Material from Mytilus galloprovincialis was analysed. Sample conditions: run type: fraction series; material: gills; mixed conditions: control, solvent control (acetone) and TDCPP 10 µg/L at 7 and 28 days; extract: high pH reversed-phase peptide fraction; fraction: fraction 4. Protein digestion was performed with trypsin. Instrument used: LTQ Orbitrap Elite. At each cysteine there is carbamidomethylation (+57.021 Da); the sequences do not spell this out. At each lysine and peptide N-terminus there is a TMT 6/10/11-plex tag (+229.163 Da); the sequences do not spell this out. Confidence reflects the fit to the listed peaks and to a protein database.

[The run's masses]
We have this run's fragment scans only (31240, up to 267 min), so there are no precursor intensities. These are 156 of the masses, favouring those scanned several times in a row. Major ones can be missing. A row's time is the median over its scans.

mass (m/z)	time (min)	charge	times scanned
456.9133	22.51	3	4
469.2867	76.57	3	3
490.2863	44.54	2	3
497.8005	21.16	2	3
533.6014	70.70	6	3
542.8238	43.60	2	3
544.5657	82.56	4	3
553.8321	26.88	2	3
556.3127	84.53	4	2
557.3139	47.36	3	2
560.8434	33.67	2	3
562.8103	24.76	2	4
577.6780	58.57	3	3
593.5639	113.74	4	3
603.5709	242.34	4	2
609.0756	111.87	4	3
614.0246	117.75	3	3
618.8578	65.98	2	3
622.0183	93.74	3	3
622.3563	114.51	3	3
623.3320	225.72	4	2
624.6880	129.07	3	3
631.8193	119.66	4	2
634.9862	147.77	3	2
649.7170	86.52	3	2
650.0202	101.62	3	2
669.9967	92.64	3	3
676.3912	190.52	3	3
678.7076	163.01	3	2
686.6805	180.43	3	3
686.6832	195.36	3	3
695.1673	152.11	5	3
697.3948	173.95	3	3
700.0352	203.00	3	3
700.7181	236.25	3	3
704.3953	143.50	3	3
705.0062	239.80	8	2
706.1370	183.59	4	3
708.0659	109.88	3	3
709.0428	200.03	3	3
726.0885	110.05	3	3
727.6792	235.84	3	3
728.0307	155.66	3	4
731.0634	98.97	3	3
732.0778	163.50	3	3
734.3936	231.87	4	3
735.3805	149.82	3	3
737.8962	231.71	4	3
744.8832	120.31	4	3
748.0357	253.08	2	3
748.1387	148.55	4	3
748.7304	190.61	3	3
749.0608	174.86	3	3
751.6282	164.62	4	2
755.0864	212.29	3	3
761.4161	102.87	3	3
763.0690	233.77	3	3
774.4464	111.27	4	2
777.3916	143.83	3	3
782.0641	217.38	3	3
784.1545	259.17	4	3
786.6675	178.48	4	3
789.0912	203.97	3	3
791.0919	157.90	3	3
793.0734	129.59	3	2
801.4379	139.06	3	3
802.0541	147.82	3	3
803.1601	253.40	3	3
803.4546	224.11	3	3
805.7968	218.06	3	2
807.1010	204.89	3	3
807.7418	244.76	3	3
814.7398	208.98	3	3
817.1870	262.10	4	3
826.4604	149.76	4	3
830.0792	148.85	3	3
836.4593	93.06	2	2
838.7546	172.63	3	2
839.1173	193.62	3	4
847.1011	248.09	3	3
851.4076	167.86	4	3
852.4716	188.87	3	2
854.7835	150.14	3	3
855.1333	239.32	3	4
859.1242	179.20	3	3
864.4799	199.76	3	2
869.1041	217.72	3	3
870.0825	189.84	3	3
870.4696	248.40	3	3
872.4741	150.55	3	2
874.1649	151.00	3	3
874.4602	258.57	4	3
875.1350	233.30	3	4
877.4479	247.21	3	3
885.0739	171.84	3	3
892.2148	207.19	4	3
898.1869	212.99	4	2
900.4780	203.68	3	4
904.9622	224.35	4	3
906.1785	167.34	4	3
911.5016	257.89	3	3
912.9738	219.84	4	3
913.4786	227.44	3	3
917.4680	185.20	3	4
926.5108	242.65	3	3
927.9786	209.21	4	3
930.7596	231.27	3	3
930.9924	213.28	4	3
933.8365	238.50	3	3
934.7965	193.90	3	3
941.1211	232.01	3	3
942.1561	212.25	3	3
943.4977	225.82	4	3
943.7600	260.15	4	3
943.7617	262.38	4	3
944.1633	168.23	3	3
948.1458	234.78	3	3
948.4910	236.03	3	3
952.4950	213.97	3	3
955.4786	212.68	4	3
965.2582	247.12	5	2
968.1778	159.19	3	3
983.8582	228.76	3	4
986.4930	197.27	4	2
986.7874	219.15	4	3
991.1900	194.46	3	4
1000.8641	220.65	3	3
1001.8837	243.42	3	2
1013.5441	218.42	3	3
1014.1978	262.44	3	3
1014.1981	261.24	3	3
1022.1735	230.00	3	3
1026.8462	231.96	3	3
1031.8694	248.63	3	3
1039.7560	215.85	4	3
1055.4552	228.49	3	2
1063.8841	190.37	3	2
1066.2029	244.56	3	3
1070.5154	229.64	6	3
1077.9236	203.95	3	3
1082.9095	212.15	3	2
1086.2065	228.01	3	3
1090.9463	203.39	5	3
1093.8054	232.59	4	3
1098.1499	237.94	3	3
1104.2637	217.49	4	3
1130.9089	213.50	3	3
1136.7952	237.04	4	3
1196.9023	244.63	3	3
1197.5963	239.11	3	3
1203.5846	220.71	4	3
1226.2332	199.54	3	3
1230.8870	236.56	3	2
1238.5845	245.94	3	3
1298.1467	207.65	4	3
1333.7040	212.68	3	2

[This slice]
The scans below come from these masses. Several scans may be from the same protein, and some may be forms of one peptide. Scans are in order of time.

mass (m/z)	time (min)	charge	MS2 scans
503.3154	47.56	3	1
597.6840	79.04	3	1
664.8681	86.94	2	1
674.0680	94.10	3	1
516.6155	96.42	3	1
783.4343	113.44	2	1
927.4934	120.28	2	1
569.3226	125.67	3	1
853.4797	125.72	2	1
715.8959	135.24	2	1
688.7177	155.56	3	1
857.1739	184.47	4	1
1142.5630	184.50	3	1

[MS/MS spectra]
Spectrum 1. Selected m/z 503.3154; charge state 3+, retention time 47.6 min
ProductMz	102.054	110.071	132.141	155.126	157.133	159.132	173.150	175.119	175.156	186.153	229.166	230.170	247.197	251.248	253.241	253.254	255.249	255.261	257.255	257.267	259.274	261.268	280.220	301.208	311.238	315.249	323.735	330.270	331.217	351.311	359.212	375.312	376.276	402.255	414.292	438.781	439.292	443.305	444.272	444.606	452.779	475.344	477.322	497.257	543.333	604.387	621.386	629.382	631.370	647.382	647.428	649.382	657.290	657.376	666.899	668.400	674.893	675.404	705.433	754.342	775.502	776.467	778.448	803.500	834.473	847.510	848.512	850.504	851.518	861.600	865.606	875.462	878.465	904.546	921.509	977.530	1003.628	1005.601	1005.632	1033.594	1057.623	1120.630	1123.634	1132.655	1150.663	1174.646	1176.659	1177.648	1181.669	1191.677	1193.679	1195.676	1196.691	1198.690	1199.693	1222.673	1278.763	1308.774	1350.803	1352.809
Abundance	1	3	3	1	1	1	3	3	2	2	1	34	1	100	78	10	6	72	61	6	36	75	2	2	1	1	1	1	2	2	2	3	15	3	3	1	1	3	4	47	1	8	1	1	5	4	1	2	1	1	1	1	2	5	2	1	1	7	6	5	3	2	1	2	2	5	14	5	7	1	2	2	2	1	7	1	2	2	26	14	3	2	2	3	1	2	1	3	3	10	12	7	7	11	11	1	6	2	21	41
Identified fragments: 376.276 (y1), 475.344 (y2), 604.387 (y3), 705.433 (y4), 834.473 (y5), 921.509 (y6), 803.500 (b3), 402.255 (b3(2+)), 904.546 (b4), 452.779 (b4(2+)), 1033.594 (b5), 1132.655 (b6), 775.502 (a3), 1005.601 (a5), 102.054 (immonium E), 230.170 (whole tag)
Leading candidate: KSETEVK - very likely, 90%
Protein: Peroxin-19 (MGAL_10B046529, A0A8B6H8H9)

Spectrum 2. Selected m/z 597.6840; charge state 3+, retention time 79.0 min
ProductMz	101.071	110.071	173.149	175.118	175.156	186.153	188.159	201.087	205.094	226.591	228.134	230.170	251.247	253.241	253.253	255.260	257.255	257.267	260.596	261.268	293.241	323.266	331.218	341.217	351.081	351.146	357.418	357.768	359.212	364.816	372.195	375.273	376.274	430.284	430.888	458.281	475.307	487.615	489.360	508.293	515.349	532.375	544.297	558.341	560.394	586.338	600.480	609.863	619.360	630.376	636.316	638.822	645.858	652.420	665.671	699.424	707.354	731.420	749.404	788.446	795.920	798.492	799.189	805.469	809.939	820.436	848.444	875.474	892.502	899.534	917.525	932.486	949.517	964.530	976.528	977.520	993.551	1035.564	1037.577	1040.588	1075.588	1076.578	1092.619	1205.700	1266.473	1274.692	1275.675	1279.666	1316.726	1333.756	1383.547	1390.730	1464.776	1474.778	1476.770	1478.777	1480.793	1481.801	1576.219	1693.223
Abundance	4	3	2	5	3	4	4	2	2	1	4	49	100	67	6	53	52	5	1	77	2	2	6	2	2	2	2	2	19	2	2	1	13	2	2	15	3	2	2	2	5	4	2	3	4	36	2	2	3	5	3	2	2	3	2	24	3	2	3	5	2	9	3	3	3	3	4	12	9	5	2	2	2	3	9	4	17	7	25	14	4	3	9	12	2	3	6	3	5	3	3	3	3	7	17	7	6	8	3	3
Identified fragments: 376.274 (y1), 532.375 (y2), 805.469 (y5), 892.502 (y6), 993.551 (y7), 1092.619 (y8), 1205.700 (y9), 1333.756 (y10), 359.212 (b1), 458.281 (b2), 586.338 (b3), 699.424 (b4), 798.492 (b5), 899.534 (b6), 515.349 (y2-17), 630.376 (y3-17), 731.420 (y4-17), 788.446 (y5-17), 875.474 (y6-17), 976.528 (y7-17), 1075.588 (y8-17), 1316.726 (y10-17), 331.218 (a1), 430.284 (a2), 558.341 (a3), 341.217 (VQL internal), 101.071 (immonium Q), 230.170 (whole tag)
Leading candidate: EVQLVTSGTDRK - near certain, 99%
Protein: Cilia- and flagella-associated protein 52 (MGAL_10B001366, A0A8B6F1U6)

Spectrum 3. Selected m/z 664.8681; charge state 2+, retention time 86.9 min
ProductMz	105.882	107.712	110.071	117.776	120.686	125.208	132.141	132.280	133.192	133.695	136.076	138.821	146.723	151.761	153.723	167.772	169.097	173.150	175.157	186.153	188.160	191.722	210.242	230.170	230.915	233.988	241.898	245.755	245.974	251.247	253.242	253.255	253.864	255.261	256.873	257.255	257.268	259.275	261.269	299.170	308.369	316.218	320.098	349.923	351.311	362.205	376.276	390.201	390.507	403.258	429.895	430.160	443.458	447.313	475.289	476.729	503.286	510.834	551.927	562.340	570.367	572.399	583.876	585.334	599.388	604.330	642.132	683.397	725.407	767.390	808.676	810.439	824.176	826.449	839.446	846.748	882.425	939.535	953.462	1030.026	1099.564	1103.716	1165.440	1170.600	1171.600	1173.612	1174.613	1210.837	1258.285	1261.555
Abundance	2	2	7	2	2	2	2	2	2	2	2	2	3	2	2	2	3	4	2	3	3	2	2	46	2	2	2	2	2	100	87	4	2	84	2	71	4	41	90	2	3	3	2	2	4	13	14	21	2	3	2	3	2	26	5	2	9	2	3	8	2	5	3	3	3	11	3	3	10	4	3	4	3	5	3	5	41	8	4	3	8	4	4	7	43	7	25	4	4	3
Identified fragments: 376.276 (y1), 447.313 (y2), 562.340 (y3), 725.407 (y4), 826.449 (y5), 939.535 (y6), 390.201 (b1), 503.286 (b2), 604.330 (b3), 767.390 (b4), 882.425 (b5), 953.462 (b6), 362.205 (a1), 475.289 (a2), 136.076 (immonium Y), 230.170 (whole tag)
Leading candidate: CLTYDAK - near certain, 99%
Protein: Cilia- and flagella-associated protein 52 (MGAL_10B001366, A0A8B6F1U6)

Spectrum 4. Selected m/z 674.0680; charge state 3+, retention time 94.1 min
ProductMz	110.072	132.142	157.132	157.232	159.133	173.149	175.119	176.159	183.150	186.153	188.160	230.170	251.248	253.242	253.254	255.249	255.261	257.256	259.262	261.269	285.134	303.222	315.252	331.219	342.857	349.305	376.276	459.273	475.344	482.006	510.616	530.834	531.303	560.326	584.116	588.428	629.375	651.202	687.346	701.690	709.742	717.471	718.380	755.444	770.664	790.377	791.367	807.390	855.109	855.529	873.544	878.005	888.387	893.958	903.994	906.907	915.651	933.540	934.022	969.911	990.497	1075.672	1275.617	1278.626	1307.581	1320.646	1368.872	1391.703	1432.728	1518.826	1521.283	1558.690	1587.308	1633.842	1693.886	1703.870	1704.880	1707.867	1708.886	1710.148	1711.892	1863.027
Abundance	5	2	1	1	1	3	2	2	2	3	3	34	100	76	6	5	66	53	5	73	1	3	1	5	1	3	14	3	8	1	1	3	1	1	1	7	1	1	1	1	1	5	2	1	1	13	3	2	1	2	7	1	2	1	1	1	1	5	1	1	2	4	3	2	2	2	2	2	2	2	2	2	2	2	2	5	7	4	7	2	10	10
Identified fragments: 376.276 (y1), 475.344 (y2), 588.428 (y3), 717.471 (y4), 331.219 (b1), 459.273 (b2), 560.326 (b3), 790.377 (b5), 303.222 (a1), 230.170 (whole tag)
Leading candidate: TQTDDKGVELVK - very likely, 90%
Protein: Cilia- and flagella-associated protein 52 (MGAL_10B001366, A0A8B6F1U6)

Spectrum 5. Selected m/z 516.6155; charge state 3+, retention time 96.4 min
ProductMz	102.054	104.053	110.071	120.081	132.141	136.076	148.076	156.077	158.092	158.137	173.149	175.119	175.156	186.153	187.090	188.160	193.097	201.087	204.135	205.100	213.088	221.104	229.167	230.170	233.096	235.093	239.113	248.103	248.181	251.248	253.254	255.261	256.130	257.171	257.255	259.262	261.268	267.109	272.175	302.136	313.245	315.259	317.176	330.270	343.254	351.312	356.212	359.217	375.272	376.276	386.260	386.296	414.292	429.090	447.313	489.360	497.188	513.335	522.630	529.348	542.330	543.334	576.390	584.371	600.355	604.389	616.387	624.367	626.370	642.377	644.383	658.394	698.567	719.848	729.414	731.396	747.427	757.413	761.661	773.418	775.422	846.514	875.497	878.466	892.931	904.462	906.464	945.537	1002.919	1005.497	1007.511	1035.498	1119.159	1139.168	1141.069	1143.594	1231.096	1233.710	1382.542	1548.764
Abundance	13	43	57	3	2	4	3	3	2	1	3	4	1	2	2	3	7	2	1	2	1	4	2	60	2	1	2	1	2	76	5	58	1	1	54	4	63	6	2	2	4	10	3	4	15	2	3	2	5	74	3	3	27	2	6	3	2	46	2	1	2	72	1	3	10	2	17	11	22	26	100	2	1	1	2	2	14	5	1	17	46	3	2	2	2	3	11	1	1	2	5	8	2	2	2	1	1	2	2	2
Identified fragments: 376.276 (y1), 513.335 (y2), 257.171 (y2(2+)), 642.377 (y3), 773.418 (y4), 904.462 (y5), 1005.497 (y6), 343.254 (b1), 414.292 (b2), 543.334 (b3), 644.383 (b4), 775.422 (b5), 906.464 (b6), 1035.498 (b7), 624.367 (y3-18), 626.370 (b4-18), 757.413 (b5-18), 315.259 (a1), 386.296 (a2), 616.387 (a4), 747.427 (a5), 878.466 (a6), 1007.511 (a7), 201.087 (AE internal), 205.100 (TM-28 internal), 233.096 (TM internal), 239.113 (EH-28 internal), 267.109 (EH internal), 302.136 (AET internal), 102.054 (immonium E), 104.053 (immonium M), 110.071 (immonium H), 230.170 (whole tag)
Leading candidate: LAETMMEHK - near certain, 99%
Protein: Cilia- and flagella-associated protein 52 (MGAL_10B001366, A0A8B6F1U6)

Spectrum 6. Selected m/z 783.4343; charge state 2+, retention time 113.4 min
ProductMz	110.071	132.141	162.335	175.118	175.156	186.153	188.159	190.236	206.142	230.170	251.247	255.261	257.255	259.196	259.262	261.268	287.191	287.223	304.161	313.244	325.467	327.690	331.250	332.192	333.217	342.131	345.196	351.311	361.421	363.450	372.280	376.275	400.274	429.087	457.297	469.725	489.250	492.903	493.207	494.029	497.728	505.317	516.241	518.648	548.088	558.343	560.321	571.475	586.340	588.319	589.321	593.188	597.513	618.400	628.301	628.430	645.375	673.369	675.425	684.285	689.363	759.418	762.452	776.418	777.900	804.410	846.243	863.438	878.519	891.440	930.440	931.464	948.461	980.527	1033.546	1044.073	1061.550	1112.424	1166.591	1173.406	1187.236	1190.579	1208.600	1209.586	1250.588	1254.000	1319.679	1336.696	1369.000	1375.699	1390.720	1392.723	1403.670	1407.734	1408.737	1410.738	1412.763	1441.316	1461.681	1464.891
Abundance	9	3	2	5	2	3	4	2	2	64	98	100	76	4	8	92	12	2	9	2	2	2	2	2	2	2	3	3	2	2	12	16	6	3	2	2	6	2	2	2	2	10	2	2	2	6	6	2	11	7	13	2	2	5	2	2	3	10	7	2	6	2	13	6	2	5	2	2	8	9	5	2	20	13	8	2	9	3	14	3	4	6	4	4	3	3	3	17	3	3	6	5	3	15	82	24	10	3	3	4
Identified fragments: 376.275 (y1), 505.317 (y2), 618.400 (y3), 675.425 (y4), 762.452 (y5), 980.527 (y7), 1166.591 (y9), 287.191 (b1), 400.274 (b2), 457.297 (b3), 586.340 (b4), 673.369 (b5), 804.410 (b6), 891.440 (b7), 948.461 (b8), 1061.550 (b9), 1190.579 (b10), 259.196 (a1), 372.280 (a2), 558.343 (a4), 645.375 (a5), 776.418 (a6), 1033.546 (a9), 230.170 (whole tag)
Leading candidate: GIGESMSGLEK - near certain, 99%
Protein: Peroxin-19 (MGAL_10B046529, A0A8B6H8H9)

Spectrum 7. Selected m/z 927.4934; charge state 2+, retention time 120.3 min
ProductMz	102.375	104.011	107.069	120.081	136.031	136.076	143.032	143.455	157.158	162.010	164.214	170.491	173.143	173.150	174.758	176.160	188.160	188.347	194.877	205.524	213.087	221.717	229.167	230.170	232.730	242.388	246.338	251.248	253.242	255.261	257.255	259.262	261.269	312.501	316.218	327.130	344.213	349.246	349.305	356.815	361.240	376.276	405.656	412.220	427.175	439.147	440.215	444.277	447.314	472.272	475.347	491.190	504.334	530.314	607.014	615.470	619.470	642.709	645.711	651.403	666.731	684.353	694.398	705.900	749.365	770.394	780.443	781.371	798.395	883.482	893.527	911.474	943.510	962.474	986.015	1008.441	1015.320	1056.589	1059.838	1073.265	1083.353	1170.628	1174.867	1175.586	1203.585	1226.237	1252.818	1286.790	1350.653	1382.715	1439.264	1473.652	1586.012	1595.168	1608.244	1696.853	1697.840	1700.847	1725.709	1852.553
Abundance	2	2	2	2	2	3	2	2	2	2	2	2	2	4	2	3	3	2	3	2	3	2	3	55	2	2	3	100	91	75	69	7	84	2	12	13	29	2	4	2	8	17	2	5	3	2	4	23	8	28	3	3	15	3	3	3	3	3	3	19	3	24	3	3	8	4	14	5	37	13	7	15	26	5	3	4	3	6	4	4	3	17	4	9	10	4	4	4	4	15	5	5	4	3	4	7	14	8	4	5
Identified fragments: 376.276 (y1), 447.314 (y2), 504.334 (y3), 651.403 (y4), 780.443 (y5), 943.510 (y6), 1056.589 (y7), 1170.628 (y8), 1382.715 (y10), 344.213 (b1), 472.272 (b2), 684.353 (b4), 798.395 (b5), 911.474 (b6), 1203.585 (b8), 1350.653 (b9), 781.371 (b5-17), 316.218 (a1), 444.277 (a2), 770.394 (a5), 883.482 (a6), 1175.586 (a8), 327.130 (PDN internal), 440.215 (PDNI internal), 120.081 (immonium F), 136.076 (immonium Y), 230.170 (whole tag)
Leading candidate: NQPDNIYEFGAK - near certain, 99%
Protein: Peroxin-19 (MGAL_10B046529, A0A8B6H8H9)

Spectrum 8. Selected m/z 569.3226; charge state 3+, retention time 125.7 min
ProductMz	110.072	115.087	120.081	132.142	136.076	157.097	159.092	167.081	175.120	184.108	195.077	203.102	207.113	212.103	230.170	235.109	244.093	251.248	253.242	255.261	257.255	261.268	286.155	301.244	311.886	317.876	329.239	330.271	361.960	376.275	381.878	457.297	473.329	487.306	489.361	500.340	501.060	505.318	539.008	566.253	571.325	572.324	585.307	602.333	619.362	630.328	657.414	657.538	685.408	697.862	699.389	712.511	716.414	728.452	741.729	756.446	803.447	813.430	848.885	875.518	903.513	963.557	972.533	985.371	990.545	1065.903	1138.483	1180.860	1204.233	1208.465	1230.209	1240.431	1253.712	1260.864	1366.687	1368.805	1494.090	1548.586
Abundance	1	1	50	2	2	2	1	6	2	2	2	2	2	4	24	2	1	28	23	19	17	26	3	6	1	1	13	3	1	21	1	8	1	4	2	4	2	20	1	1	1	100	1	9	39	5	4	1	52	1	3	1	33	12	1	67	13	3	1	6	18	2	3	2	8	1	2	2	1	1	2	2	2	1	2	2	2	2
Identified fragments: 376.275 (y1), 505.318 (y2), 619.362 (y3), 716.414 (y4), 803.447 (y5), 329.239 (b1), 457.297 (b2), 572.324 (b3), 685.408 (b4), 756.446 (b5), 903.513 (b6), 990.545 (b7), 487.306 (y2-18), 602.333 (y3-17), 699.389 (y4-17), 972.533 (b7-18), 301.244 (a1), 657.414 (a4), 728.452 (a5), 875.518 (a6), 184.108 (PN-28 internal), 207.113 (FS-28 internal), 212.103 (PN internal), 235.109 (FS internal), 244.093 (QD internal), 120.081 (immonium F), 230.170 (whole tag)
Leading candidate: VQDLAFSPNEK - near certain, 99%
Protein: Cilia- and flagella-associated protein 52 (MGAL_10B001366, A0A8B6F1U6)

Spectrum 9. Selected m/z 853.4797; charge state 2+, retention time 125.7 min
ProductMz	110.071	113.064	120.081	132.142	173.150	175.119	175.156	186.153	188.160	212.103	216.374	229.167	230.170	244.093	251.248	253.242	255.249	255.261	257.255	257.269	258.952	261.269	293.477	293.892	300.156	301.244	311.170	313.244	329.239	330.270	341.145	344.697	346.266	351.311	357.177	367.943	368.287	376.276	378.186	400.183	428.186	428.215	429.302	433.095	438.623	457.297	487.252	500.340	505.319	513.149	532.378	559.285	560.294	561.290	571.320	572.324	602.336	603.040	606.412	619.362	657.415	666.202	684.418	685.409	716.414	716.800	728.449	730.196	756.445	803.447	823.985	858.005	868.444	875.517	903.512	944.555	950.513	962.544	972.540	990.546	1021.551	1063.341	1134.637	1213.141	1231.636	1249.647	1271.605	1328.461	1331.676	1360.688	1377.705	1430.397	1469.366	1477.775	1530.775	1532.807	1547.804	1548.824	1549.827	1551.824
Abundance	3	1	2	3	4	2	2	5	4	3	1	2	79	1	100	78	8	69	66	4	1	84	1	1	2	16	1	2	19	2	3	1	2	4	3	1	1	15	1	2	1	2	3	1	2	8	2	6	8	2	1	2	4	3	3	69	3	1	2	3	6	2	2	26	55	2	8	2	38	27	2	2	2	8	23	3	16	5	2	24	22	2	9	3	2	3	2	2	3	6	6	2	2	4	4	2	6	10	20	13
The same neutral mass as scan 8, at another charge and at about the same time. The peaks in common include scan 8's b5, b6, b7, y1, y2, y3, y4 and y5.
Identified fragments: 376.276 (y1), 505.319 (y2), 619.362 (y3), 716.414 (y4), 803.447 (y5), 950.513 (y6), 1021.551 (y7), 1134.637 (y8), 329.239 (b1), 457.297 (b2), 572.324 (b3), 685.409 (b4), 756.445 (b5), 903.512 (b6), 990.546 (b7), 602.336 (y3-17), 1360.688 (y10-17), 972.540 (b7-18), 301.244 (a1), 429.302 (a2), 657.415 (a4), 728.449 (a5), 875.517 (a6), 962.544 (a7), 300.156 (DLA internal), 341.145 (PNE internal), 357.177 (QDL internal), 428.215 (QDLA internal), 120.081 (immonium F), 230.170 (whole tag)
Leading candidate: VQDLAFSPNEK - near certain, 99%
Protein: Cilia- and flagella-associated protein 52 (MGAL_10B001366, A0A8B6F1U6)

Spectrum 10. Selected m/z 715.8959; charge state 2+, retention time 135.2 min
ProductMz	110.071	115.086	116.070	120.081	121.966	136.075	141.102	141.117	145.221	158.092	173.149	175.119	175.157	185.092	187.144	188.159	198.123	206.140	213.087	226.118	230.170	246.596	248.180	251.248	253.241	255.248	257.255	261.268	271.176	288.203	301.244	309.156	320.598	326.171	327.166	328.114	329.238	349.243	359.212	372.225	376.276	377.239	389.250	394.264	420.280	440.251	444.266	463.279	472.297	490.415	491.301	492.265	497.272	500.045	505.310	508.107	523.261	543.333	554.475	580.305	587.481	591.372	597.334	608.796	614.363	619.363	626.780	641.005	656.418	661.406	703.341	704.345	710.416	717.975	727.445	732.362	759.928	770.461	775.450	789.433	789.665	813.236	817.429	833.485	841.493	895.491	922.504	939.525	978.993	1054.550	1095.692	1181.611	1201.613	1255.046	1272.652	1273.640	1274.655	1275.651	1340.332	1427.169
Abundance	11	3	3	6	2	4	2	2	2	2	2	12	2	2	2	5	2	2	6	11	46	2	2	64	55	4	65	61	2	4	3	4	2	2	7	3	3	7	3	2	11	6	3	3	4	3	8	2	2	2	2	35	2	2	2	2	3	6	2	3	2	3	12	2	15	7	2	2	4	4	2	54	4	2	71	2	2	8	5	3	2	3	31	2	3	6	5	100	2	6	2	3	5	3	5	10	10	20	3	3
Identified fragments: 175.119 (y1), 288.203 (y2), 389.250 (y3), 614.363 (y5), 727.445 (y6), 939.525 (y8), 1054.550 (y9), 377.239 (b1), 492.265 (b2), 704.345 (b4), 817.429 (b5), 158.092 (y1-17), 271.176 (y2-17), 372.225 (y3-17), 597.334 (y5-17), 710.416 (y6-17), 922.504 (y8-17), 349.243 (a1), 789.433 (a5), 309.156 (PQT-18 internal), 326.171 (PDL internal), 327.166 (PQT internal), 328.114 (DPD internal), 440.251 (LPQT internal), 120.081 (immonium F), 230.170 (whole tag)
Leading candidate: FDPDLPQTLR - near certain, 99%
Protein: RRM domain-containing protein (MGAL_10B033847, A0A8B6FC33)

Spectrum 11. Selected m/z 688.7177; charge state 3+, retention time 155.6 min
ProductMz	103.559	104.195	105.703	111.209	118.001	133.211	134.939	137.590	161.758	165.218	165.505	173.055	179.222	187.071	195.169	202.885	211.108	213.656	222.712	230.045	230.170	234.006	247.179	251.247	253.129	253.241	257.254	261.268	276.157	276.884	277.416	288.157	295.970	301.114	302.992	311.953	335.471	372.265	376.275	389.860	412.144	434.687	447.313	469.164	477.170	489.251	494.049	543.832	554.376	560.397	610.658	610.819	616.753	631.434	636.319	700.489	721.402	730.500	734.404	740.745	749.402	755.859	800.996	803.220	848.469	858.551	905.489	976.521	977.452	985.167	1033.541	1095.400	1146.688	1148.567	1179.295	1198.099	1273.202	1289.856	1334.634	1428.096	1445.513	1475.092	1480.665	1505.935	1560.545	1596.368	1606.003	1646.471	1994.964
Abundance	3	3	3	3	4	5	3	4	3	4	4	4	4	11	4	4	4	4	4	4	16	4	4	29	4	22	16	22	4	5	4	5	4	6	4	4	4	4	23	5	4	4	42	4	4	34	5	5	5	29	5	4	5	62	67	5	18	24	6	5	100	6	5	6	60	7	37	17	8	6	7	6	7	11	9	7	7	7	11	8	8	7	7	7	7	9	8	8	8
Identified fragments: 376.275 (y1), 447.313 (y2), 560.397 (y3), 631.434 (y4), 730.500 (y5), 489.251 (b3), 636.319 (b4), 749.402 (b5), 848.469 (b6), 905.489 (b7), 976.521 (b8), 1033.541 (b9), 1148.567 (b10), 1334.634 (b12), 721.402 (a5), 173.055 (GD internal), 187.071 (GE internal), 301.114 (GAGD internal), 230.170 (whole tag)
Leading candidate: SGDFLVGAGDGEVALAK - near certain, 99%
Protein: Cilia- and flagella-associated protein 52 (MGAL_10B001366, A0A8B6F1U6)

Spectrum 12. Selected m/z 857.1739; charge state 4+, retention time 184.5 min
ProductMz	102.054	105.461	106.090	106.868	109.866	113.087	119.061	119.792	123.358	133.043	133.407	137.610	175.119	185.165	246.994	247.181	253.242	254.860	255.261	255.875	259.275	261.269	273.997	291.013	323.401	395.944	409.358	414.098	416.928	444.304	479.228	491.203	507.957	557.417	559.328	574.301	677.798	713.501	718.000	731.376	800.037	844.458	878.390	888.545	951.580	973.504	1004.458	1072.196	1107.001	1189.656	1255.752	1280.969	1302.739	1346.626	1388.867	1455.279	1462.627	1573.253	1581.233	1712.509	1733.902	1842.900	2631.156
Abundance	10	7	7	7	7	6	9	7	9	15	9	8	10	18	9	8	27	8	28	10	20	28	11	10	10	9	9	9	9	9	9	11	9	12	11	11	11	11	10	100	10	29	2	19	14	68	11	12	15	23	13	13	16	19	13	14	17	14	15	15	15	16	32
Identified fragments: 175.119 (y1), 888.545 (y5), 1189.656 (y7), 1302.739 (y8), 1733.902 (y12), 444.304 (b2), 559.328 (b3), 731.376 (b5), 844.458 (b6), 973.504 (b7), 102.054 (immonium E), 133.043 (immonium C(cam))
Leading candidate: ITN(deam)GDLECATASNDGTCIIWDLENKR - very likely, 90%
Protein: Cilia- and flagella-associated protein 52 (MGAL_10B001366, A0A8B6F1U6)

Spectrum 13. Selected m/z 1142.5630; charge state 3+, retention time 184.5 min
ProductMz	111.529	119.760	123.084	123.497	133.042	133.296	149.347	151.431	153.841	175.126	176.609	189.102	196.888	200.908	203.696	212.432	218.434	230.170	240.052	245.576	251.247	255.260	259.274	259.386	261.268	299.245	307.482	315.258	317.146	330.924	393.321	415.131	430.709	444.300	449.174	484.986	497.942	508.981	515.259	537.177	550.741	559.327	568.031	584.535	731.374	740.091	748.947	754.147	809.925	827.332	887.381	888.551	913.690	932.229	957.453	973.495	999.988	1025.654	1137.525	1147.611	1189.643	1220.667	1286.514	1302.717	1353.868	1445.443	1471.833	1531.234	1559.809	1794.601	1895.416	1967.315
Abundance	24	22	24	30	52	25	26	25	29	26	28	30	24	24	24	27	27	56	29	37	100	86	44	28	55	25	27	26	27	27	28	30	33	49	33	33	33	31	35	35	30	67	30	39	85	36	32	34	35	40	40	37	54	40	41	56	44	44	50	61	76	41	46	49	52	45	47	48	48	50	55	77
Same neutral mass as scan 12, in a different charge state and at about the same time. Shared peaks include that scan's b2, b3, b5, b7, y5, y7 and y8.
Identified fragments: 888.551 (y5), 1189.643 (y7), 1302.717 (y8), 444.300 (b2), 559.327 (b3), 731.374 (b5), 973.495 (b7), 315.258 (a1), 133.042 (immonium C(cam)), 230.170 (whole tag)
Leading candidate: ITN(deam)GDLECATASNDGTCIIWDLENKR - very likely, 90%
Protein: Cilia- and flagella-associated protein 52 (MGAL_10B001366, A0A8B6F1U6)

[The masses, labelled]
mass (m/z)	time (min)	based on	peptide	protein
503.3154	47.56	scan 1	KSETEVK	Peroxin-19 (A0A8B6H8H9)
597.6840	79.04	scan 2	EVQLVTSGTDRK	Cilia- and flagella-associated protein 52 (A0A8B6F1U6)
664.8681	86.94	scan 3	CLTYDAK	Cilia- and flagella-associated protein 52 (A0A8B6F1U6)
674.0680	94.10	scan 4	TQTDDKGVELVK	Cilia- and flagella-associated protein 52 (A0A8B6F1U6)
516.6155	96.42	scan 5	LAETMMEHK	Cilia- and flagella-associated protein 52 (A0A8B6F1U6)
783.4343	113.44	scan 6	GIGESMSGLEK	Peroxin-19 (A0A8B6H8H9)
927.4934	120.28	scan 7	NQPDNIYEFGAK	Peroxin-19 (A0A8B6H8H9)
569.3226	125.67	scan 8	VQDLAFSPNEK	Cilia- and flagella-associated protein 52 (A0A8B6F1U6)
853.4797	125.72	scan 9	VQDLAFSPNEK	Cilia- and flagella-associated protein 52 (A0A8B6F1U6)
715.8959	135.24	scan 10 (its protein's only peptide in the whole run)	FDPDLPQTLR	RRM domain-containing protein (A0A8B6FC33) (rests on one peptide)
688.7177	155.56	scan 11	SGDFLVGAGDGEVALAK	Cilia- and flagella-associated protein 52 (A0A8B6F1U6)
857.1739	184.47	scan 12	ITN(deam)GDLECATASNDGTCIIWDLENKR	Cilia- and flagella-associated protein 52 (A0A8B6F1U6)
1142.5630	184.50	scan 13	ITN(deam)GDLECATASNDGTCIIWDLENKR	Cilia- and flagella-associated protein 52 (A0A8B6F1U6)

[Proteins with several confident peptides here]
- Scans 1, 6 and 7: 3 peptides of Peroxin-19 (MGAL_10B046529, A0A8B6H8H9). These scans cover residues 30-41, 328-334 and 769-779 of its 797 residues.
- Scans 2, 3, 4, 5, 8, 9, 11, 12 and 13: 7 peptides of Cilia- and flagella-associated protein 52 (MGAL_10B001366, A0A8B6F1U6). These scans cover residues 112-122, 261-277, 359-370, 508-516, 524-549 and 562-580 of its 677 residues.